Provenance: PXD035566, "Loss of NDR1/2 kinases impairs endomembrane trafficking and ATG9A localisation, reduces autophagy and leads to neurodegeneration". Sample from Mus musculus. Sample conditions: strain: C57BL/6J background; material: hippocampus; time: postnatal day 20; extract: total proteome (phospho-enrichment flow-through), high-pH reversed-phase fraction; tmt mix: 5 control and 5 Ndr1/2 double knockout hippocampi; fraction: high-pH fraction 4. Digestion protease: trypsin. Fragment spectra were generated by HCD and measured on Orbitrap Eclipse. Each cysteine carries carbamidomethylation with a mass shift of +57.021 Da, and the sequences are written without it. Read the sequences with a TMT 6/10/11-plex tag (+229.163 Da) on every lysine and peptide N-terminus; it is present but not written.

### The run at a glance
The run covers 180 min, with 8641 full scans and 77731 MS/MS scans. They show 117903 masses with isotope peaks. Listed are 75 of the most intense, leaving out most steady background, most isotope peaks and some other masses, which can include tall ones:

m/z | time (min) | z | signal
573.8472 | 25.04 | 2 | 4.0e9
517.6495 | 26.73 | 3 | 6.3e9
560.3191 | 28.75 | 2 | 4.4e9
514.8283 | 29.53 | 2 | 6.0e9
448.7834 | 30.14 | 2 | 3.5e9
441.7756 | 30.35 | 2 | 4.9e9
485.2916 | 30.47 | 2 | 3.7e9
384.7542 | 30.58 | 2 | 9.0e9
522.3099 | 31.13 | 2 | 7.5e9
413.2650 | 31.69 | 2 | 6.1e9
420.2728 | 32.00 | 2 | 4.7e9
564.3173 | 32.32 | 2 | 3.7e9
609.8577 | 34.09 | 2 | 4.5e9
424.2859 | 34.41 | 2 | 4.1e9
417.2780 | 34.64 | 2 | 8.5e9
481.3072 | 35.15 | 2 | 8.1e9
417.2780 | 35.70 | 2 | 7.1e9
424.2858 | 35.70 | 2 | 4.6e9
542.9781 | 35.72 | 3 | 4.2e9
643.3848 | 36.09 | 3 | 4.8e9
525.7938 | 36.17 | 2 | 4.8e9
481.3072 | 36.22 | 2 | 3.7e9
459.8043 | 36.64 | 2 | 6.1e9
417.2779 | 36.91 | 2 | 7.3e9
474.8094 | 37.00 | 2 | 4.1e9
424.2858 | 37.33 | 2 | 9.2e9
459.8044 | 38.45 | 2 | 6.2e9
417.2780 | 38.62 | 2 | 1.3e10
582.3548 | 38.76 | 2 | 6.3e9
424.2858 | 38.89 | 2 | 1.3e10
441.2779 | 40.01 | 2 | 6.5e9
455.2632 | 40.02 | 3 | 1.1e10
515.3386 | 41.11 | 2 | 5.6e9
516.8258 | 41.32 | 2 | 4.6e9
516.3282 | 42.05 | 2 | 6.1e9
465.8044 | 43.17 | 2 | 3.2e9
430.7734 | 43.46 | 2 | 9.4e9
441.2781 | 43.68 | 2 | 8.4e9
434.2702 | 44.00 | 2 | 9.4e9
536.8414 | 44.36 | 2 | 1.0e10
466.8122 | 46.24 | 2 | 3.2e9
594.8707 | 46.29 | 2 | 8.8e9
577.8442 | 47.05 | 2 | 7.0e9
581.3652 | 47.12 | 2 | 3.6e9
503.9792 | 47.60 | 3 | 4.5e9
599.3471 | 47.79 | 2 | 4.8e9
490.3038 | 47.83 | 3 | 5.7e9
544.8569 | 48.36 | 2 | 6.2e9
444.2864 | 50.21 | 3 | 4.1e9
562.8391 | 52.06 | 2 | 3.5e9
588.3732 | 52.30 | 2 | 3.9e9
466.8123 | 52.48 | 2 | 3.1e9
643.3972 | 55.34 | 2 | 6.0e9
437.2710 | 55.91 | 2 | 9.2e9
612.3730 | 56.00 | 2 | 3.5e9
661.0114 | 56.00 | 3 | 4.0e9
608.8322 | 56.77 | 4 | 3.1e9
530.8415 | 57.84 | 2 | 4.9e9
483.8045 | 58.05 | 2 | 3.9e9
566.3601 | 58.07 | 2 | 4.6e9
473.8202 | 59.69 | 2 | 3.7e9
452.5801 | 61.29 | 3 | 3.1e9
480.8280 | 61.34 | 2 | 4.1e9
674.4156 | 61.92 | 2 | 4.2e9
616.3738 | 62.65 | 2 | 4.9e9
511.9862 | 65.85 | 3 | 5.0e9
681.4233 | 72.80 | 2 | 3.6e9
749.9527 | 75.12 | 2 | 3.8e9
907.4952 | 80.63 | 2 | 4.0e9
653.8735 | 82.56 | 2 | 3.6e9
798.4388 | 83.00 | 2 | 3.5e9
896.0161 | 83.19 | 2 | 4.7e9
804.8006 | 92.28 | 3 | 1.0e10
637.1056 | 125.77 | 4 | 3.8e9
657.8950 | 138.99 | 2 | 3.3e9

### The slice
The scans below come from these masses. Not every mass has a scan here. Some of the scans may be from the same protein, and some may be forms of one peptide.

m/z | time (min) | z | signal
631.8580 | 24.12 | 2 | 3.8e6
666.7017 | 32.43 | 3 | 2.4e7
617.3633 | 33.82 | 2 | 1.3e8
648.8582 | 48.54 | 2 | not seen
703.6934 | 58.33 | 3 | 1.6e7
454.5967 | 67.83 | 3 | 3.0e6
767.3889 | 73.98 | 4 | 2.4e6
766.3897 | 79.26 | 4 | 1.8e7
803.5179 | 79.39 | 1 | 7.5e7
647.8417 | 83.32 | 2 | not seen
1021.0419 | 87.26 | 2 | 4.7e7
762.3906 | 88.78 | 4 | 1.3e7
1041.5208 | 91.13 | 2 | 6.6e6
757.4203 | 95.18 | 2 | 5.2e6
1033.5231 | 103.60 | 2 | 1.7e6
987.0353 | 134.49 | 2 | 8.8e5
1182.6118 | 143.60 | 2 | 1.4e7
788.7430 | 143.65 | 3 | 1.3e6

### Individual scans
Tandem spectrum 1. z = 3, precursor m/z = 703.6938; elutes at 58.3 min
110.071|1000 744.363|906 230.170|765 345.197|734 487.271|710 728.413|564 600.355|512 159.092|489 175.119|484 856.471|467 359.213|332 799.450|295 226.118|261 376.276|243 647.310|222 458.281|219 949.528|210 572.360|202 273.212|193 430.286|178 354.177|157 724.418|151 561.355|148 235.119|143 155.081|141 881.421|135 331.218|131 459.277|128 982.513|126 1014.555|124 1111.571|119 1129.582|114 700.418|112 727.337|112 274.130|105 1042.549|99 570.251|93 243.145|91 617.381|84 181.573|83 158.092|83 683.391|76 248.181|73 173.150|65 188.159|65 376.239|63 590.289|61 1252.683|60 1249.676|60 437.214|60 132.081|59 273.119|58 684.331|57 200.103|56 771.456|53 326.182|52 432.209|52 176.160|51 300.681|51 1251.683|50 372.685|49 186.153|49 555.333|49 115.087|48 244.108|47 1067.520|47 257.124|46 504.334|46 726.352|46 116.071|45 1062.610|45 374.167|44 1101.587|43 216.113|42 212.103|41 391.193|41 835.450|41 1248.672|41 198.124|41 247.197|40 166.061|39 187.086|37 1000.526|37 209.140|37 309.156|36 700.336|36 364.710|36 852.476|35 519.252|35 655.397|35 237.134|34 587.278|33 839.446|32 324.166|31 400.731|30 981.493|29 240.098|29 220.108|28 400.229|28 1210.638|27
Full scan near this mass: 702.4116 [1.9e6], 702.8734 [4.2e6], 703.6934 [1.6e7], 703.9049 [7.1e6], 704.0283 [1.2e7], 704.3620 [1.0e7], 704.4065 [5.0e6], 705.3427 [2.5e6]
Ion assignments:
y(1) +R 175.119
y(3) +TD 391.193
y(4) +Q 519.252
y(5) +A 590.289
y(6) +G 647.310
y(7) +P 744.363
y(7)^2+ 372.685
y(8) +H 881.421
y(10) +SV 1067.520
b(1) +E 359.213
b(2) +Q 487.271
b(3) +L 600.355
b(4) +Q 728.413
b(5) +A 799.450
b(6) +G 856.471
b(7) +W 1042.549
b(8) +S 1129.582
y(1)-17 158.092
y(2)-17 273.119
y(3)-17 374.167
y(7)-18 726.352
y(7)-17 727.337
y(8)-18^2+ 432.209
b(6)-17 839.446
b(8)-18 1111.571
b(9)-18 1210.638
a(1) 331.218
a(2) 459.277
a(3) 572.360
a(4) 700.418
a(5) 771.456
a(7) 1014.555
a(8) 1101.587
int(PG) 155.081
int(QA) 200.103
int(VH-28) 209.140
int(GW-28) 216.113
int(PGA) 226.118
int(HP) 235.119
int(VH) 237.134
int(GW) 244.108
int(QAG) 257.124
int(SVH) 324.166
int(PGAQ) 354.177
int(PGAQTD) 570.251
imm H 110.071
imm W 159.092
intact tag 230.170
Candidates, best first:
1. EQLQAGWSVHPGAQTDR (99%)
Looks chimeric with: DLPQYGQK, charge 2, m/z 703.91; its peaks: y(1) 376.276, b(2) 458.281, y(2) 504.334, b(3) 555.333, y(3) 561.355, b(4) 683.391, y(4) 724.418, y(5) 852.476, y(6) 949.528, y(7) 1062.610

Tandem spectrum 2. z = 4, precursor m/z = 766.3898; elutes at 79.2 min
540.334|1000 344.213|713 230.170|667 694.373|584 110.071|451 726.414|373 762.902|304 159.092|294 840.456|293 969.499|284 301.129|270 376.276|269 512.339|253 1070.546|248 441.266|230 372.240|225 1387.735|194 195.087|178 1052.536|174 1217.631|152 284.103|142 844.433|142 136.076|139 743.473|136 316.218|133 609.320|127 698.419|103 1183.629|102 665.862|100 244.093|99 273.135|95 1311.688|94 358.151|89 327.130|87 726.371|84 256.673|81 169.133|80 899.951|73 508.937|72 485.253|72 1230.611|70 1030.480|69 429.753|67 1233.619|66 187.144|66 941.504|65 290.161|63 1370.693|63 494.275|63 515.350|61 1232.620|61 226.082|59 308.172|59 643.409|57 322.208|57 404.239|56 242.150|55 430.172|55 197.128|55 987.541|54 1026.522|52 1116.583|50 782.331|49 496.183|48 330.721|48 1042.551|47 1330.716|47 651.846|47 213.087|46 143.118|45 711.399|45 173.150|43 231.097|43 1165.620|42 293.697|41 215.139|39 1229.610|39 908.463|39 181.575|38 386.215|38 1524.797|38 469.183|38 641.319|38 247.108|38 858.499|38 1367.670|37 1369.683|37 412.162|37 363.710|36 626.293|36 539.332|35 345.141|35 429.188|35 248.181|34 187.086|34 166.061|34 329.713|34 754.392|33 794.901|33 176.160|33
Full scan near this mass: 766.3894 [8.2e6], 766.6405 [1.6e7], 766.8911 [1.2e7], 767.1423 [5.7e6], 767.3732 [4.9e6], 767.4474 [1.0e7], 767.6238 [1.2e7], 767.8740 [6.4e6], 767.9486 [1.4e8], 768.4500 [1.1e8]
Ion assignments:
y(1) +K 376.276
y(3)^2+ +QR 330.721
y(4)^2+ +M(ox) 404.239
y(5)^3+ +D 308.172
y(8)^2+ +TEE 641.319
y(10)^2+ +GI 726.371
y(11)^2+ +H 794.901
b(1) +N 344.213
b(2) +P 441.266
b(3) +V 540.334
b(4) +W 726.414
b(5) +N 840.456
b(6) +E 969.499
b(7) +T 1070.546
b(8) +L 1183.629
b(9) +Q 1311.688
y(2)-17 515.350
y(3)-17 643.409
y(3)-17^2+ 322.208
y(4)-64 743.473
y(4)-64^2+ 372.240
y(5)-64 858.499
y(6)-64 987.541
y(7)-64 1116.583
y(8)-64 1217.631
y(8)-64^2+ 609.320
y(9)-64 1330.716
y(10)-64 1387.735
y(10)-64^2+ 694.373
y(11)-64 1524.797
y(11)-64^2+ 762.902
b(7)-18 1052.536
b(8)-18 1165.620
a(1) 316.218
a(3) 512.339
a(4) 698.419
a(6) 941.504
a(7) 1042.551
int(PV-28) 169.133
int(TL-28) 187.144
int(HG) 195.087
int(PV) 197.128
int(ET-18) 213.087
int(TL) 215.139
int(NE-18) 226.082
int(ET) 231.097
int(LQ) 242.150
int(NE) 244.093
int(WN-28) 273.135
int(WN) 301.129
int(NET-18) 327.130
int(NET) 345.141
int(YHG) 358.151
int(WNE-18) 412.162
int(QYH) 429.188
int(WNE) 430.172
int(PVWNE) 626.293
imm H 110.071
imm Y 136.076
imm W 159.092
intact tag 230.170
Candidates, best first:
1. NPVWNETLQYHGITEEDM(ox)QRK (99%)

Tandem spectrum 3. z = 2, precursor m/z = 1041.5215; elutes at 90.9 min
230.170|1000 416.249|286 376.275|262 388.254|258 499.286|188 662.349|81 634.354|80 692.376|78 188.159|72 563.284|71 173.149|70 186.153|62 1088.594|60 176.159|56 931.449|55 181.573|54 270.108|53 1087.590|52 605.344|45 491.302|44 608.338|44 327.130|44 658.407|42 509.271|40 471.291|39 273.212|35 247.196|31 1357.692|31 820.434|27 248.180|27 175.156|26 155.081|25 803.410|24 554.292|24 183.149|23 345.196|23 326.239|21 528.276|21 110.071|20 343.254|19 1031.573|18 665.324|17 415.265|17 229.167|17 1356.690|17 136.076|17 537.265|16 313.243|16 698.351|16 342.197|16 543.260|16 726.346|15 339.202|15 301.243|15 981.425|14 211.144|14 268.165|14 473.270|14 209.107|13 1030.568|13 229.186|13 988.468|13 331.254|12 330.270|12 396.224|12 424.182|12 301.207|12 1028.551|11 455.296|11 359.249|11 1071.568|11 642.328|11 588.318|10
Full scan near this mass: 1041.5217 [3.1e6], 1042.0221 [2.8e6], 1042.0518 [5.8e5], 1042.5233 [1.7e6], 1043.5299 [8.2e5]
Ion assignments:
y(1) +K 376.275
y(2) +D 491.302
y(3) +N 605.344
y(4) +S 692.376
y(5) +Q 820.434
y(7) +PL 1030.568
y(8) +G 1087.590
y(11) +PGD 1356.690
b(1) +W 416.249
b(2) +M(ox) 563.284
b(3) +Y 726.346
y(1)-17 359.249
y(3)-17 588.318
y(5)-17 803.410
b(2)-64 499.286
b(3)-64 662.349
b(6)-64 931.449
b(7)-64 988.468
a(1) 388.254
a(3) 698.351
int(GPL) 268.165
int(PGD) 270.108
int(PGDG) 327.130
int(PLQ) 339.202
int(GPLQ) 396.224
int(PGDGP) 424.182
int(PGDGPL) 537.265
imm Y 136.076
intact tag 230.170
y(8) isotope 1088.594
Candidates, best first:
1. WM(ox)YPGDGPLQSNDK (99%)

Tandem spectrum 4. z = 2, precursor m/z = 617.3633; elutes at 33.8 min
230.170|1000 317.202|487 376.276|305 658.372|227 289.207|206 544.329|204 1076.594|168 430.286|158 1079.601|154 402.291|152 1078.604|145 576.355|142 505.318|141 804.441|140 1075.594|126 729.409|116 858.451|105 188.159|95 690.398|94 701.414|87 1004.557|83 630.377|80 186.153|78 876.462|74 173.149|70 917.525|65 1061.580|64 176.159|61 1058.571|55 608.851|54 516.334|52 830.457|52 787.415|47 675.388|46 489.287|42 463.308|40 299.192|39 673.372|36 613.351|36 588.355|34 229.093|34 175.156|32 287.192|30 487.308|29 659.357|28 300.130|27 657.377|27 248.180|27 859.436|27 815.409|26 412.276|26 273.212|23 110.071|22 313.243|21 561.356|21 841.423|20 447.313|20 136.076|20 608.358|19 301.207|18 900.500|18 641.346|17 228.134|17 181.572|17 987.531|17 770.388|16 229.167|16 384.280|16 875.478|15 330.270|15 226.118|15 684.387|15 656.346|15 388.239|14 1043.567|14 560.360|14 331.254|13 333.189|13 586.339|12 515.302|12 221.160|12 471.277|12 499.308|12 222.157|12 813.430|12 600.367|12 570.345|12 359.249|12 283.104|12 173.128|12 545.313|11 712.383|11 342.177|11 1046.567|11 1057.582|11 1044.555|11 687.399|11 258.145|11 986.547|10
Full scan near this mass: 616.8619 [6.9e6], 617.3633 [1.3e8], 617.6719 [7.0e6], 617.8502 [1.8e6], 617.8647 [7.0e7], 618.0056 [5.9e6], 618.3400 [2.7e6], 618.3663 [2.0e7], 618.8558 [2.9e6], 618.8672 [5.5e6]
Ion assignments:
y(1) +K 376.276
y(2) +E 505.318
y(3) +A 576.355
y(4) +N 690.398
y(5) +N 804.441
y(6) +I 917.525
b(1) +S 317.202
b(2) +I 430.286
b(3) +N 544.329
b(4) +N 658.372
b(5) +A 729.409
b(6) +E 858.451
y(1)-17 359.249
y(2)-18 487.308
y(4)-17 673.372
y(5)-17 787.415
y(6)-17 900.500
b(2)-18 412.276
b(4)-17 641.346
b(5)-17 712.383
b(6)-17 841.423
a(1) 289.207
a(2) 402.291
a(3) 516.334
a(4) 630.377
a(5) 701.414
a(6) 830.457
precursor-18^2+ 608.358
precursor-17^2+ 608.851
int(IN) 228.134
int(NN) 229.093
int(NNA) 300.130
int(INN) 342.177
intact tag 230.170
Candidates, best first:
1. SINNAEK (99%)
Looks chimeric with: SATVSPQYTSHSK, charge 3, m/z 617.67; its peaks: b(2) 388.239, y(2) 463.308, b(3) 489.287, b(4) 588.355, y(3) 600.367, b(5) 675.388, y(4) 687.399

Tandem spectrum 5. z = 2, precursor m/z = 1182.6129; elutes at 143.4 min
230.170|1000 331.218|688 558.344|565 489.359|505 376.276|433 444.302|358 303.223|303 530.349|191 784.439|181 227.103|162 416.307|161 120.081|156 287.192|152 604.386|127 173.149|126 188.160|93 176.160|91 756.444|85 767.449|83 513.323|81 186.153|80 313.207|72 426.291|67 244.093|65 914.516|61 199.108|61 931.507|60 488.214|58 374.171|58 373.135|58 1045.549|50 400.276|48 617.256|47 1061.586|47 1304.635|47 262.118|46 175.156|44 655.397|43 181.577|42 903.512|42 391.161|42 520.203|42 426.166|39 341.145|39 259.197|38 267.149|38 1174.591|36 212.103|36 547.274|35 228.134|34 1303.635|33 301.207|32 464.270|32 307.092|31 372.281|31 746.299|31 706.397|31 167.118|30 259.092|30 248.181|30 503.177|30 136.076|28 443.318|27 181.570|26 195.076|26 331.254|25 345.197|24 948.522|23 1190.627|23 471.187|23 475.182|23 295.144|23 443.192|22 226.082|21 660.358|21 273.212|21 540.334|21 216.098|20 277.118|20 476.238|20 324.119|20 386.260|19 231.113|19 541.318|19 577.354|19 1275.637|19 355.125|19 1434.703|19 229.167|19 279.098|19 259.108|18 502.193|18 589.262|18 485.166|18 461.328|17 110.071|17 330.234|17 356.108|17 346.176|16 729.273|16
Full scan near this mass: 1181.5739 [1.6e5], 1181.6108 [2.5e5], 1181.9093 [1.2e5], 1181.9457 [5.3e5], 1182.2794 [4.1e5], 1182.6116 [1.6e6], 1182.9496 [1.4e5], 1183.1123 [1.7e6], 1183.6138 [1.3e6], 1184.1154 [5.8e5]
Ion assignments:
y(1) +K 376.276
y(2) +I 489.359
y(3) +D 604.386
y(4) +Y 767.449
y(5) +F 914.516
y(6) +F 1061.586
y(7) +E 1190.627
b(1) +T 331.218
b(2) +L 444.302
b(3) +N 558.344
b(4) +P 655.397
b(5) +E 784.439
b(6) +F 931.507
b(7) +N 1045.549
b(8) +E 1174.591
b(9) +E 1303.635
b(2)-18 426.291
b(3)-18 540.334
b(3)-17 541.318
a(1) 303.223
a(2) 416.307
a(3) 530.349
a(5) 756.444
a(6) 903.512
a(9) 1275.637
int(PE-28) 199.108
int(NP) 212.103
int(NE-28) 216.098
int(NE-18) 226.082
int(PE) 227.103
int(LN) 228.134
int(NE) 244.093
int(EE) 259.092
int(EF-18) 259.108
int(FN) 262.118
int(FF-28) 267.149
int(EF) 277.118
int(YD) 279.098
int(FF) 295.144
int(NPE) 341.145
int(NEE-18) 355.125
int(NEE) 373.135
int(PEF) 374.171
int(EFN) 391.161
int(FYD) 426.166
int(NPEF) 488.214
int(EFNE) 520.203
int(PEFNE) 617.256
int(PEFNEE) 746.299
imm F 120.081
imm Y 136.076
intact tag 230.170
b(9) isotope 1304.635
Candidates, best first:
1. TLNPEFNEEFFYDIK (99%)

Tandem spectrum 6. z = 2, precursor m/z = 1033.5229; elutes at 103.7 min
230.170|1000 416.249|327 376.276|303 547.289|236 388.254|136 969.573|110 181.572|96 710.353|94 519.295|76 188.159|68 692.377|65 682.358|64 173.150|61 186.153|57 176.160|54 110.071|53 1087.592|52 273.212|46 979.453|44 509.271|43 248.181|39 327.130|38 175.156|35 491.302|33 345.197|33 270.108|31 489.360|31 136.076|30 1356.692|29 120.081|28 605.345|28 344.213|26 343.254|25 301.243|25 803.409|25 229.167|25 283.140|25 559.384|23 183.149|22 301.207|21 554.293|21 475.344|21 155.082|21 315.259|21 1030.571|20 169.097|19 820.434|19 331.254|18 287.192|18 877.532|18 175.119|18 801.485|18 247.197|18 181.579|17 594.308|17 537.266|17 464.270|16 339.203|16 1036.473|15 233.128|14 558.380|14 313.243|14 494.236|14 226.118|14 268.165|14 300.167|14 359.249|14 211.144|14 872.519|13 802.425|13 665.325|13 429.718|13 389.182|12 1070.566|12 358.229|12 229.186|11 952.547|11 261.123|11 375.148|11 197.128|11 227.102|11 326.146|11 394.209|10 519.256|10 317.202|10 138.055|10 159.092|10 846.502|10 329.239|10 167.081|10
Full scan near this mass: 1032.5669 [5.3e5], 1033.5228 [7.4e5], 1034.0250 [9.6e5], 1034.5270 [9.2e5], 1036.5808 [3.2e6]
Compared with scan 3, the neutral mass is about 16.00 Da lighter. The peaks in common include that scan's y(1), y(2), y(3), y(4), y(5), y(7), y(8) and y(11). Shifted by that mass: scan 3's b(2) to 547.289, b(3) to 710.353.
Ion assignments:
y(1) +K 376.276
y(2) +D 491.302
y(3) +N 605.345
y(4) +S 692.377
y(5) +Q 820.434
y(7) +PL 1030.571
y(8) +G 1087.592
y(11) +PGD 1356.692
b(1) +W 416.249
b(2) +M 547.289
b(3) +Y 710.353
b(6) +PGD 979.453
b(7) +G 1036.473
y(1)-17 359.249
y(5)-18 802.425
y(5)-17 803.409
y(8)-17 1070.566
a(1) 388.254
a(2) 519.295
a(3) 682.358
int(GPL) 268.165
int(PGD) 270.108
int(PGDG) 327.130
int(PLQ) 339.203
int(PGDGPL) 537.266
imm Y 136.076
imm W 159.092
intact tag 230.170
Candidates, best first:
1. WMYPGDGPLQSNDK (99%)

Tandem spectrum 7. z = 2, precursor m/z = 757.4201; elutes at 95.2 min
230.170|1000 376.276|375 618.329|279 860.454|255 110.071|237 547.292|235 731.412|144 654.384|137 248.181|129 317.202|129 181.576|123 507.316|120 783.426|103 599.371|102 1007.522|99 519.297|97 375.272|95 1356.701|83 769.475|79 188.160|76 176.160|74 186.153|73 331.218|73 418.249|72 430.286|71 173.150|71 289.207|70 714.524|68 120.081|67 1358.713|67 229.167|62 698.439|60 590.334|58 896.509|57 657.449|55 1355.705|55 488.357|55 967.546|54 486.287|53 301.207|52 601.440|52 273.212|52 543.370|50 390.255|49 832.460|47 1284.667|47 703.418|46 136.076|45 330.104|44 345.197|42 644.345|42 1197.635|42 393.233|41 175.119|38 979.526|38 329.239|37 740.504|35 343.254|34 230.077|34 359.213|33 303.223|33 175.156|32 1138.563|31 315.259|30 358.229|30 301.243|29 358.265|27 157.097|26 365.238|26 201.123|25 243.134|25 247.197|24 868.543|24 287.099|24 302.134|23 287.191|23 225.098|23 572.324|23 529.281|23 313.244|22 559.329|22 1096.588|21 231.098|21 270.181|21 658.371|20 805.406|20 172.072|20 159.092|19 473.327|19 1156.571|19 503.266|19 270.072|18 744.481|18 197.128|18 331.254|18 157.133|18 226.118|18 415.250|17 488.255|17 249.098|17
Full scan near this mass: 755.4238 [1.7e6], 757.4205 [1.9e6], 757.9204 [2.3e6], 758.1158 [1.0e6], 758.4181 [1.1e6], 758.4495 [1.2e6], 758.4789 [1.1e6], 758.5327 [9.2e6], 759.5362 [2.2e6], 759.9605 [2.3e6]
Ion assignments:
y(1) +K 376.276
y(2) +M 507.316
y(3) +F 654.384
y(4) +E 783.426
y(5) +L 896.509
y(6) +A 967.546
y(7) +E 1096.588
y(8) +T 1197.635
b(1) +S 317.202
b(2) +T 418.249
b(3) +E 547.292
b(4) +A 618.329
b(5) +L 731.412
b(6) +E 860.454
b(7) +F 1007.522
b(8) +M 1138.563
y(1)-18 358.265
b(3)-18 529.281
a(1) 289.207
a(2) 390.255
a(3) 519.297
a(4) 590.334
a(5) 703.418
a(6) 832.460
a(7) 979.526
int(TEA) 302.134
imm F 120.081
intact tag 230.170
Candidates, best first:
1. STEALEFMK (99%)

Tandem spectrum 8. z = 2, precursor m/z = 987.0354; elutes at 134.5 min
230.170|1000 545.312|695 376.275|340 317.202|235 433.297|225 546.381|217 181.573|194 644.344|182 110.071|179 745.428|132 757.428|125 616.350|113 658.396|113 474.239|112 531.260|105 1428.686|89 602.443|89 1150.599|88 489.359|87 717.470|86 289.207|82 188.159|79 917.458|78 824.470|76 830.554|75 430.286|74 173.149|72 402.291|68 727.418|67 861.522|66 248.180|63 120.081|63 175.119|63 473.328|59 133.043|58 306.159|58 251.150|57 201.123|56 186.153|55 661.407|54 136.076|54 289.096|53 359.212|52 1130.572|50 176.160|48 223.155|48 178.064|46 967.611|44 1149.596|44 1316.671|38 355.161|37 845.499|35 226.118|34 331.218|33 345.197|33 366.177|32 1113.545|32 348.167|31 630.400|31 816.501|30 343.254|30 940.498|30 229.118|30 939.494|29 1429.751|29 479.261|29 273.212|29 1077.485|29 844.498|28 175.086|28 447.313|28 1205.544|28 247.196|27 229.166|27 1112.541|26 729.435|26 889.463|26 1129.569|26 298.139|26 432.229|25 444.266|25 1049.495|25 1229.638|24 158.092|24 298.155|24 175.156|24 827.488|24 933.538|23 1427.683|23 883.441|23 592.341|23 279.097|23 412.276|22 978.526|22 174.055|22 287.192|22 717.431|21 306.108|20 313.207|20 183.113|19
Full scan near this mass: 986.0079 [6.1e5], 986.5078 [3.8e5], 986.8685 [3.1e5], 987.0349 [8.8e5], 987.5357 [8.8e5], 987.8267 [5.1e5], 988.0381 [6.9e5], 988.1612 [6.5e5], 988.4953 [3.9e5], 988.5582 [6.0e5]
Ion assignments:
y(1) +K 376.275
y(2) +G 433.297
y(3) +I 546.381
y(4) +D 661.407
y(5) +Y 824.470
y(6) +D 939.494
y(7) +W(kyn) 1129.569
b(1) +S 317.202
b(2) +L 430.286
b(3) +D 545.312
b(4) +I 658.396
b(5) +S 745.428
b(6) +V 844.498
b(8) +W(kyn)D 1149.596
b(10) +YD 1427.683
y(7)-17 1112.541
b(2)-18 412.276
b(5)-18 727.418
a(1) 289.207
a(2) 402.291
a(4) 630.400
a(5) 717.431
a(6) 816.501
precursor-17^2+ 978.526
imm Y 136.076
intact tag 230.170
y(6) isotope 940.498
y(7)-17 isotope 1113.545
Candidates, best first:
1. SLDISVW(kyn)DYDIGK (90%)

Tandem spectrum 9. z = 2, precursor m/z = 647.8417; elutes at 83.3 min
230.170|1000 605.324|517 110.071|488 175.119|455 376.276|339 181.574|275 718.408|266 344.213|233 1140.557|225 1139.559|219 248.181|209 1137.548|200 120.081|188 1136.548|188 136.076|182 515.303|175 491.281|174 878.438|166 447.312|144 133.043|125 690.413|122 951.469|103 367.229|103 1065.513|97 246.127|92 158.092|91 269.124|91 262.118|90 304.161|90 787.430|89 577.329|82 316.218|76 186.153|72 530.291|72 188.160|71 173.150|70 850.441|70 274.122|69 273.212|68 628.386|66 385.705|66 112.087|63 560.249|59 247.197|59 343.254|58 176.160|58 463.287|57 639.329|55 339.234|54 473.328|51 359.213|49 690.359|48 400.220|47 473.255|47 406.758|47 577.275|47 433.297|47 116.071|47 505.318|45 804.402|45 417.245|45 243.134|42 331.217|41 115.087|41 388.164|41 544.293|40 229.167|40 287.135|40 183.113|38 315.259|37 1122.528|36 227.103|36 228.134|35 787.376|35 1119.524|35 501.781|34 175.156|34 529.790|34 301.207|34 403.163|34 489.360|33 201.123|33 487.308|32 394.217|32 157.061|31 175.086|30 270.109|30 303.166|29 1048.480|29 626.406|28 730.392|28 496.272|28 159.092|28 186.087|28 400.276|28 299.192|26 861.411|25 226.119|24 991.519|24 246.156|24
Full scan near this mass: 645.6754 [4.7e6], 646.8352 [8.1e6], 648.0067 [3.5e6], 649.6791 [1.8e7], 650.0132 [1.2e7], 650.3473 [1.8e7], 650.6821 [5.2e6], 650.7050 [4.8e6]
Ion assignments:
y(1) +R 175.119
y(2) +E 304.161
y(3) +L 417.245
y(4) +C 577.275
y(5) +I 690.359
y(6) +N 804.402
y(7) +F 951.469
b(1) +N 344.213
b(2) +F 491.281
b(3) +N 605.324
b(4) +I 718.408
b(5) +C 878.438
b(6) +L 991.519
y(1)-17 158.092
y(2)-17 287.135
y(3)-17 400.220
y(4)-17 560.249
y(6)-17 787.376
b(5)-17 861.411
a(1) 316.218
a(2) 463.287
a(3) 577.329
a(4) 690.413
a(5) 850.441
precursor-17^2+ 639.329
int(NIC) 388.164
int(CLE) 403.163
imm R-17 112.087
imm F 120.081
imm C(cam) 133.043
intact tag 230.170
Candidates, best first:
1. NFNICLER (99%)

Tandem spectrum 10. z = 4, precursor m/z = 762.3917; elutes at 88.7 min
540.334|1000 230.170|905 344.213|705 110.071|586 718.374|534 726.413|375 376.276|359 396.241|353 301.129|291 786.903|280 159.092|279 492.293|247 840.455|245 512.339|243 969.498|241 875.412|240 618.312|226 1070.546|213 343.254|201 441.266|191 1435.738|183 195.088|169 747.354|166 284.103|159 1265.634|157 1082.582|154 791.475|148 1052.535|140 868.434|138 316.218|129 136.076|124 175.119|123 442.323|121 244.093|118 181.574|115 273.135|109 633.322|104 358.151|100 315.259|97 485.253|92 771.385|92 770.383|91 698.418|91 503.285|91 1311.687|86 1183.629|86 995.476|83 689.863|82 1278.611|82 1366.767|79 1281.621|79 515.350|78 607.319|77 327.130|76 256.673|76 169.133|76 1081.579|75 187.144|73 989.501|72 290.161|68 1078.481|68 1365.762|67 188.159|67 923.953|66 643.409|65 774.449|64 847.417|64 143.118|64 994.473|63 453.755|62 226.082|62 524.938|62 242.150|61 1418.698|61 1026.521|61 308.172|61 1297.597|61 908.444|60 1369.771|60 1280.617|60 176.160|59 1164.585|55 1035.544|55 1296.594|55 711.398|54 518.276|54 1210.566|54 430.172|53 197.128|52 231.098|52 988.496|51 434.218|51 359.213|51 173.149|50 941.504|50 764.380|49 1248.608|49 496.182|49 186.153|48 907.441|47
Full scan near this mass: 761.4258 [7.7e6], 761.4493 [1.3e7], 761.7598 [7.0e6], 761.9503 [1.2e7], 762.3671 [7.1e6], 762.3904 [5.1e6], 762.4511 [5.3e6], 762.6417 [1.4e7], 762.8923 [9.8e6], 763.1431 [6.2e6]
Compared with scan 2, the neutral mass is about 15.99 Da lighter. Shared peaks include scan 2's b(3), b(4), b(5), b(6), b(7), b(8), b(9) and y(1). Shifted by that mass, divided by the ion's charge: scan 2's y(4)^2+ to 396.241, y(8)^2+ to 633.322, y(10)^2+ to 718.374, y(11)^2+ to 786.903.
Ion assignments:
y(1) +K 376.276
y(4) +MQR 791.475
y(4)^2+ 396.241
y(5)^2+ +D 453.755
y(6) +E 1035.544
y(6)^2+ 518.276
y(7) +E 1164.585
y(8) +T 1265.634
y(8)^2+ 633.322
y(9)^2+ +I 689.863
y(10) +G 1435.738
y(10)^2+ 718.374
y(11)^2+ +H 786.903
y(11)^3+ 524.938
y(12)^2+ +Y 868.434
b(1) +N 344.213
b(2) +P 441.266
b(3) +V 540.334
b(4) +W 726.413
b(5) +N 840.455
b(6) +E 969.498
b(7) +T 1070.546
b(8) +L 1183.629
b(9) +Q 1311.687
y(2)-17 515.350
y(3)-17 643.409
y(4)-17 774.449
y(8)-17 1248.608
y(13)-17^2+ 923.953
b(7)-18 1052.535
a(1) 316.218
a(3) 512.339
a(4) 698.418
a(6) 941.504
int(PV-28) 169.133
int(HG) 195.088
int(PV) 197.128
int(NE-18) 226.082
int(ET) 231.098
int(LQ) 242.150
int(NE) 244.093
int(WN-28) 273.135
int(WN) 301.129
int(HGI) 308.172
int(YHG) 358.151
int(WNE) 430.172
imm H 110.071
imm Y 136.076
imm W 159.092
intact tag 230.170
Candidates, best first:
1. NPVWNETLQYHGITEEDMQRK (99%)

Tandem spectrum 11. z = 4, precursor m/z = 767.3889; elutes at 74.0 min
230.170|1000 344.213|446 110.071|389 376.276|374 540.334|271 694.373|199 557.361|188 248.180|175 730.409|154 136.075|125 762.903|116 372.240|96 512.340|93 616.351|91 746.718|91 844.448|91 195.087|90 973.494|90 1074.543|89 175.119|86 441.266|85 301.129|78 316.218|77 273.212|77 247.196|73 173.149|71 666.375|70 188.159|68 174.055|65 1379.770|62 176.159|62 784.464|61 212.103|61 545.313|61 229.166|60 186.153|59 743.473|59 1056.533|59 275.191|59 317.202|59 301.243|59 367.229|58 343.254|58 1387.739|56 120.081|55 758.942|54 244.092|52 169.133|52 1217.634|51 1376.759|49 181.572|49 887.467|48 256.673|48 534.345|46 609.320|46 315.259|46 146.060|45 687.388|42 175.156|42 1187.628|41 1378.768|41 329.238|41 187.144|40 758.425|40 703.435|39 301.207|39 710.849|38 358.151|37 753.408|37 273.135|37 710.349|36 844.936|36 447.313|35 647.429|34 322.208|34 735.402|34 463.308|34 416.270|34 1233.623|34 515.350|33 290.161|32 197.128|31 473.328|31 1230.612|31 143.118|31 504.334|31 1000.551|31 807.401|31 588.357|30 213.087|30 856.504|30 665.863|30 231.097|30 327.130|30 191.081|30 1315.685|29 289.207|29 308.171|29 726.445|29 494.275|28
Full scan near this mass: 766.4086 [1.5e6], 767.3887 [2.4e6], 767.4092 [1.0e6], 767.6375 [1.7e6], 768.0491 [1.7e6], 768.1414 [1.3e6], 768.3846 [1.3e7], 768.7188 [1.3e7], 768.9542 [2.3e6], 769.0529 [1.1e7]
Compared with scan 2, the neutral mass is about 4.00 Da heavier. Shared peaks include that scan's b(1), b(2), b(3), y(1) and y(5)^3+. Shifted by that mass: scan 2's b(4) to 730.409, b(5) to 844.448, b(6) to 973.494, b(7) to 1074.543, b(8) to 1187.628.
Ion assignments:
y(1) +K 376.276
y(5)^3+ 308.171
b(1) +N 344.213
b(2) +P 441.266
b(3) +V 540.334
b(4) +W(kyn) 730.409
b(5) +N 844.448
b(6) +E 973.494
b(7) +T 1074.543
b(8) +L 1187.628
b(9) +Q 1315.685
y(2)-17 515.350
y(3)-17^2+ 322.208
y(4)-64 743.473
y(8)-64 1217.634
y(10)-64 1387.739
b(7)-18 1056.533
a(1) 316.218
a(3) 512.340
int(YHG) 358.151
imm H 110.071
imm Y 136.075
intact tag 230.170
Candidates, best first:
1. NPVW(kyn)NETLQYHGITEEDM(ox)QRK (90%)

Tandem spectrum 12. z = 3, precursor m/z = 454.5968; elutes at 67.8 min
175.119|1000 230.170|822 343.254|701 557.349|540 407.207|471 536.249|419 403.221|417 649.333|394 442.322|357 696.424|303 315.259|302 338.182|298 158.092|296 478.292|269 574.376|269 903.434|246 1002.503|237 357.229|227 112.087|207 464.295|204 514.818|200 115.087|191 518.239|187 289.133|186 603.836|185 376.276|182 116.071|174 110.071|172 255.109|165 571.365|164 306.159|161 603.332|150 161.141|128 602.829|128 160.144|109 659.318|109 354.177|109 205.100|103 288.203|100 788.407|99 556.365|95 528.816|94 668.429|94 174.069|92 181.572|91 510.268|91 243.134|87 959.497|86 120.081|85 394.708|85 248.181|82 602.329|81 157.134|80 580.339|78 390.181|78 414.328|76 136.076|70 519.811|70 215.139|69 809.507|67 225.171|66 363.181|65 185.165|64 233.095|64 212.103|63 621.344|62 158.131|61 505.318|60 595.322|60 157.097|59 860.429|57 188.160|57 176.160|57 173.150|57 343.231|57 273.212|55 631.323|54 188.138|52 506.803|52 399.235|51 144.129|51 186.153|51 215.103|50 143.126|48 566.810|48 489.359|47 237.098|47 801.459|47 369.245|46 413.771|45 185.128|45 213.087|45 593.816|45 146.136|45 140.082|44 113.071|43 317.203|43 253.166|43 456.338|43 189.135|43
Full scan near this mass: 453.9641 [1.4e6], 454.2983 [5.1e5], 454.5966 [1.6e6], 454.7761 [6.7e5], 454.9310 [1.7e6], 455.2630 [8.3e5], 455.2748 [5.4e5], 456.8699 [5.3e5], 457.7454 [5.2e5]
Ion assignments:
y(1) +R 175.119
y(2) +M 306.159
y(3) +T 407.207
y(4) +E 536.249
y(5) +L 649.333
y(6)^2+ +R 403.221
y(8)^2+ +VD 510.268
b(1) +L 343.254
b(2) +V 442.322
b(3) +D 557.349
b(4)^2+ +R 357.229
b(5)^2+ +L 413.771
b(6)^2+ +E 478.292
b(7)^2+ +T 528.816
y(1)-17 158.092
y(2)-17 289.133
y(3)-17 390.181
y(4)-18 518.239
y(5)-18 631.323
y(6)-17 788.407
y(6)-17^2+ 394.708
y(7)-17 903.434
y(8)-17 1002.503
b(4)-17 696.424
b(5)-17 809.507
b(7)-18^2+ 519.811
a(1) 315.259
a(2) 414.328
int(TM-28) 205.100
int(VD) 215.103
int(LE-28) 215.139
int(TM) 233.095
int(LE) 243.134
int(RLE) 399.235
imm R-17 112.087
intact tag 230.170
Candidates, best first:
1. LVDRLETMR (99%)

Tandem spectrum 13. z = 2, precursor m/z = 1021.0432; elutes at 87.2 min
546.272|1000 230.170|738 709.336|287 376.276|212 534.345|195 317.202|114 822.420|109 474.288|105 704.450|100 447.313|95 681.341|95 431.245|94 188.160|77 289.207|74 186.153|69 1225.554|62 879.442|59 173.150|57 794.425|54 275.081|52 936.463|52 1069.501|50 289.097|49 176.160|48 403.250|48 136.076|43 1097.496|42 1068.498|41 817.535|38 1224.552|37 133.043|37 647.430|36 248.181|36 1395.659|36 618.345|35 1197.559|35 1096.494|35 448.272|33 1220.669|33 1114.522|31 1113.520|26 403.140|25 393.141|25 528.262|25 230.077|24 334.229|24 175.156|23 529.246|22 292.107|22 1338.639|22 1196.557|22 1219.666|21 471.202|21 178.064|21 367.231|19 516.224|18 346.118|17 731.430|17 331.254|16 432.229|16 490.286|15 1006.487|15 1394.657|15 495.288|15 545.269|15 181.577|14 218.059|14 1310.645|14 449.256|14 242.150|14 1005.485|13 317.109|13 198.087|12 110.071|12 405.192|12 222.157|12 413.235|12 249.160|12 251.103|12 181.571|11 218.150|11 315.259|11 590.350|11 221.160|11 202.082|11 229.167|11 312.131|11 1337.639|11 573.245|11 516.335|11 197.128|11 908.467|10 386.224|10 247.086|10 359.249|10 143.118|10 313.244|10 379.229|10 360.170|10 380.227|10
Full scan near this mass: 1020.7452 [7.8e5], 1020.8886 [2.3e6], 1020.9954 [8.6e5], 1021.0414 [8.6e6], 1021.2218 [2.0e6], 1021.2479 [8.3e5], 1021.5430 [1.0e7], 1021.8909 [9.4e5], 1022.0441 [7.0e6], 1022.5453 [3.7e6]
Ion assignments:
y(1) +K 376.276
y(2) +A 447.313
y(3) +S 534.345
y(4) +I 647.430
y(5) +G 704.450
y(6) +L 817.535
y(10) 1219.666
b(1) +S 317.202
b(2) +N 431.245
b(3) +D 546.272
b(4) +Y 709.336
b(5) +I 822.420
b(6) +G 879.442
b(7) +G 936.463
b(8) +C 1096.494
b(9) +Q 1224.552
b(10) +L 1337.639
b(11) +G 1394.657
y(1)-17 359.249
y(3)-18 516.335
b(2)-18 413.235
b(3)-18 528.262
b(3)-17 529.246
a(1) 289.207
a(2) 403.250
a(4) 681.341
a(5) 794.425
a(7) 908.467
a(8) 1068.498
a(9) 1196.557
int(ND-28) 202.082
int(GC) 218.059
int(ND) 230.077
int(QL) 242.150
int(GGC) 275.081
int(CQ) 289.097
int(GCQ) 346.118
int(NDY) 393.141
int(GGCQ) 403.140
imm C(cam) 133.043
imm Y 136.076
intact tag 230.170
a(8) isotope 1069.501
b(8) isotope 1097.496
Candidates, best first:
1. SNDYIGGCQLGISAK (99%)

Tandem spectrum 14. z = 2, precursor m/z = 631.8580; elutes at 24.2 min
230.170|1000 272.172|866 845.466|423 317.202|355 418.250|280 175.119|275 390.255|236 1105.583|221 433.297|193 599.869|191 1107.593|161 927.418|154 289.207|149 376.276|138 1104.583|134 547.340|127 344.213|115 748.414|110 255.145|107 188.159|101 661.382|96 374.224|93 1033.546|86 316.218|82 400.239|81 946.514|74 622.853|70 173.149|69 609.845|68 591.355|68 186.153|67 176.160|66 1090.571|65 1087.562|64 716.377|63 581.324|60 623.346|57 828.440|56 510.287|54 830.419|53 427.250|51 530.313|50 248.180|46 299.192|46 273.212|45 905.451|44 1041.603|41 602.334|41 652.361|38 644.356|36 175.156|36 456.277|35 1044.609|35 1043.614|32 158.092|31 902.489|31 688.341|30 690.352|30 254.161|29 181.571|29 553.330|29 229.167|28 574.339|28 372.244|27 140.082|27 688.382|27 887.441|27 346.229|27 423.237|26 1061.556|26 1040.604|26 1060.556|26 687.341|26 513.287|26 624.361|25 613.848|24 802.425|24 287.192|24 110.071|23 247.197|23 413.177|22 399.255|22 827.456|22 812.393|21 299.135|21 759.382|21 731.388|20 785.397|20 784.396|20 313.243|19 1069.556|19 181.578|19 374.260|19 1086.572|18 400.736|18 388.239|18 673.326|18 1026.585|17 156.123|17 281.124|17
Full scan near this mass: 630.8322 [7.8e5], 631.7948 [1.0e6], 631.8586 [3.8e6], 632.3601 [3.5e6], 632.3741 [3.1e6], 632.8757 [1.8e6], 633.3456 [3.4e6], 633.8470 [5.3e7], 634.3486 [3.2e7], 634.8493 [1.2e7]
Ion assignments:
y(1) +K 376.276
y(2) +G 433.297
y(3) +N 547.340
y(4) +N 661.382
y(5) +S 748.414
y(6) +P 845.466
y(6)^2+ 423.237
y(7) +T 946.514
b(1) +S 317.202
b(2) +T 418.250
b(4) +PS 602.334
b(5) +N 716.377
b(6) +N 830.419
b(7) +G 887.441
y(3)-17 530.313
y(4)-17 644.356
y(5)-17 731.388
y(6)-18 827.456
y(6)-17 828.440
b(2)-18 400.239
a(1) 289.207
a(2) 390.255
a(4) 574.339
a(5) 688.382
a(6) 802.425
precursor-18^2+ 622.853
precursor-17^2+ 623.346
int(PSN-18) 281.124
int(PSN) 299.135
int(PSNN) 413.177
intact tag 230.170
Candidates, best first:
1. STPSNNGK (99%)

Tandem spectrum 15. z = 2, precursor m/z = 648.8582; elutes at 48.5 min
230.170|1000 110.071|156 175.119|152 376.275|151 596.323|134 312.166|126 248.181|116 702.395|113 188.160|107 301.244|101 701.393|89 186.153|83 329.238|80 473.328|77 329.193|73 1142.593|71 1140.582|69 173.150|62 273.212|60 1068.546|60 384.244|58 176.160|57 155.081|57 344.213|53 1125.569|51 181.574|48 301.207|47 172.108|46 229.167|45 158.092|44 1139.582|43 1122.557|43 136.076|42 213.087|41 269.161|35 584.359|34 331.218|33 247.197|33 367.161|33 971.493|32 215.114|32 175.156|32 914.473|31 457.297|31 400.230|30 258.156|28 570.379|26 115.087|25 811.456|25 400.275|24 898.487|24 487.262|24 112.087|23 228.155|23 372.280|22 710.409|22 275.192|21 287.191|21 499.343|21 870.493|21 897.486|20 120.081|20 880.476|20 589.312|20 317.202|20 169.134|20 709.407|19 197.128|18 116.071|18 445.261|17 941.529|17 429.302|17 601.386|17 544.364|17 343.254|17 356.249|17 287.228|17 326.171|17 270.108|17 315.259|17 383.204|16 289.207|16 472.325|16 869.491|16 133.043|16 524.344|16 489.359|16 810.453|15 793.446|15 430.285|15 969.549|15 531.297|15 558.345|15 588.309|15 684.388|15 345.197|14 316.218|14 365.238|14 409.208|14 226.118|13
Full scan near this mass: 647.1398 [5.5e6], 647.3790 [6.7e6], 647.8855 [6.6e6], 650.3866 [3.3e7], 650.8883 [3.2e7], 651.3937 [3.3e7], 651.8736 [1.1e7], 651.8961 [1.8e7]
Ion assignments:
y(1) +R 175.119
y(3) +PG 329.193
y(4) +A 400.230
y(5) +S 487.262
y(6) +T 588.309
y(7) +L 701.393
b(2) +PG 384.244
b(4) +PD 596.323
b(5) +L 709.407
b(6) +T 810.453
b(7) +S 897.486
y(1)-17 158.092
y(2)-17 215.114
y(3)-17 312.166
y(4)-17 383.204
a(2) 356.249
a(7) 869.491
imm R-17 112.087
intact tag 230.170
Candidates, best first:
1. PGPDLTSAPGR (99%)

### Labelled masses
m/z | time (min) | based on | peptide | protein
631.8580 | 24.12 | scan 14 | STPSNNGK | Bsdc1
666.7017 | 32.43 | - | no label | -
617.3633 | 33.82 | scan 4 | SINNAEK | Rps15a
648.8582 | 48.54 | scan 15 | PGPDLTSAPGR | Rph3a
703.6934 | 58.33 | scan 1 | EQLQAGWSVHPGAQTDR | Rph3a
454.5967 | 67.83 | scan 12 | LVDRLETMR | Rph3a
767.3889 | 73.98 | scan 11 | NPVW(kyn)NETLQYHGITEEDM(ox)QRK | Rph3a
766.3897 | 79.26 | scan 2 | NPVWNETLQYHGITEEDM(ox)QRK | Rph3a
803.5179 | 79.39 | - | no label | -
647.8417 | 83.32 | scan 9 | NFNICLER | Rph3a
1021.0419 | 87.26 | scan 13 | SNDYIGGCQLGISAK | Rph3a
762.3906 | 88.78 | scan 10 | NPVWNETLQYHGITEEDMQRK | Rph3a
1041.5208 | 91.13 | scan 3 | WM(ox)YPGDGPLQSNDK | Rph3a
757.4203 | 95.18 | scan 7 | STEALEFMK | Bsdc1
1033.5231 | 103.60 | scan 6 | WMYPGDGPLQSNDK | Rph3a
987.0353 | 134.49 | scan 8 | SLDISVW(kyn)DYDIGK | Rph3a
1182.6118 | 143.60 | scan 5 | TLNPEFNEEFFYDIK | Rph3a
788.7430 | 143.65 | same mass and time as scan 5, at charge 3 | TLNPEFNEEFFYDIK | Rph3a

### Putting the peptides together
- Scans 1, 2, 3, 5, 6, 8, 9, 10, 11, 12, 13 and 15: 9 peptides of Rabphilin-3A (Rph3a, P47708). These scans cover residues 9-39, 75-83, 213-223, 443-463, 498-505, 599-613 and 621-648 of its 681 residues.
- Scans 7 and 14: 2 peptides of BSD domain-containing protein 1 (Bsdc1, Q80Y55). These scans cover residues 25-33 and 374-381 of its 427 residues.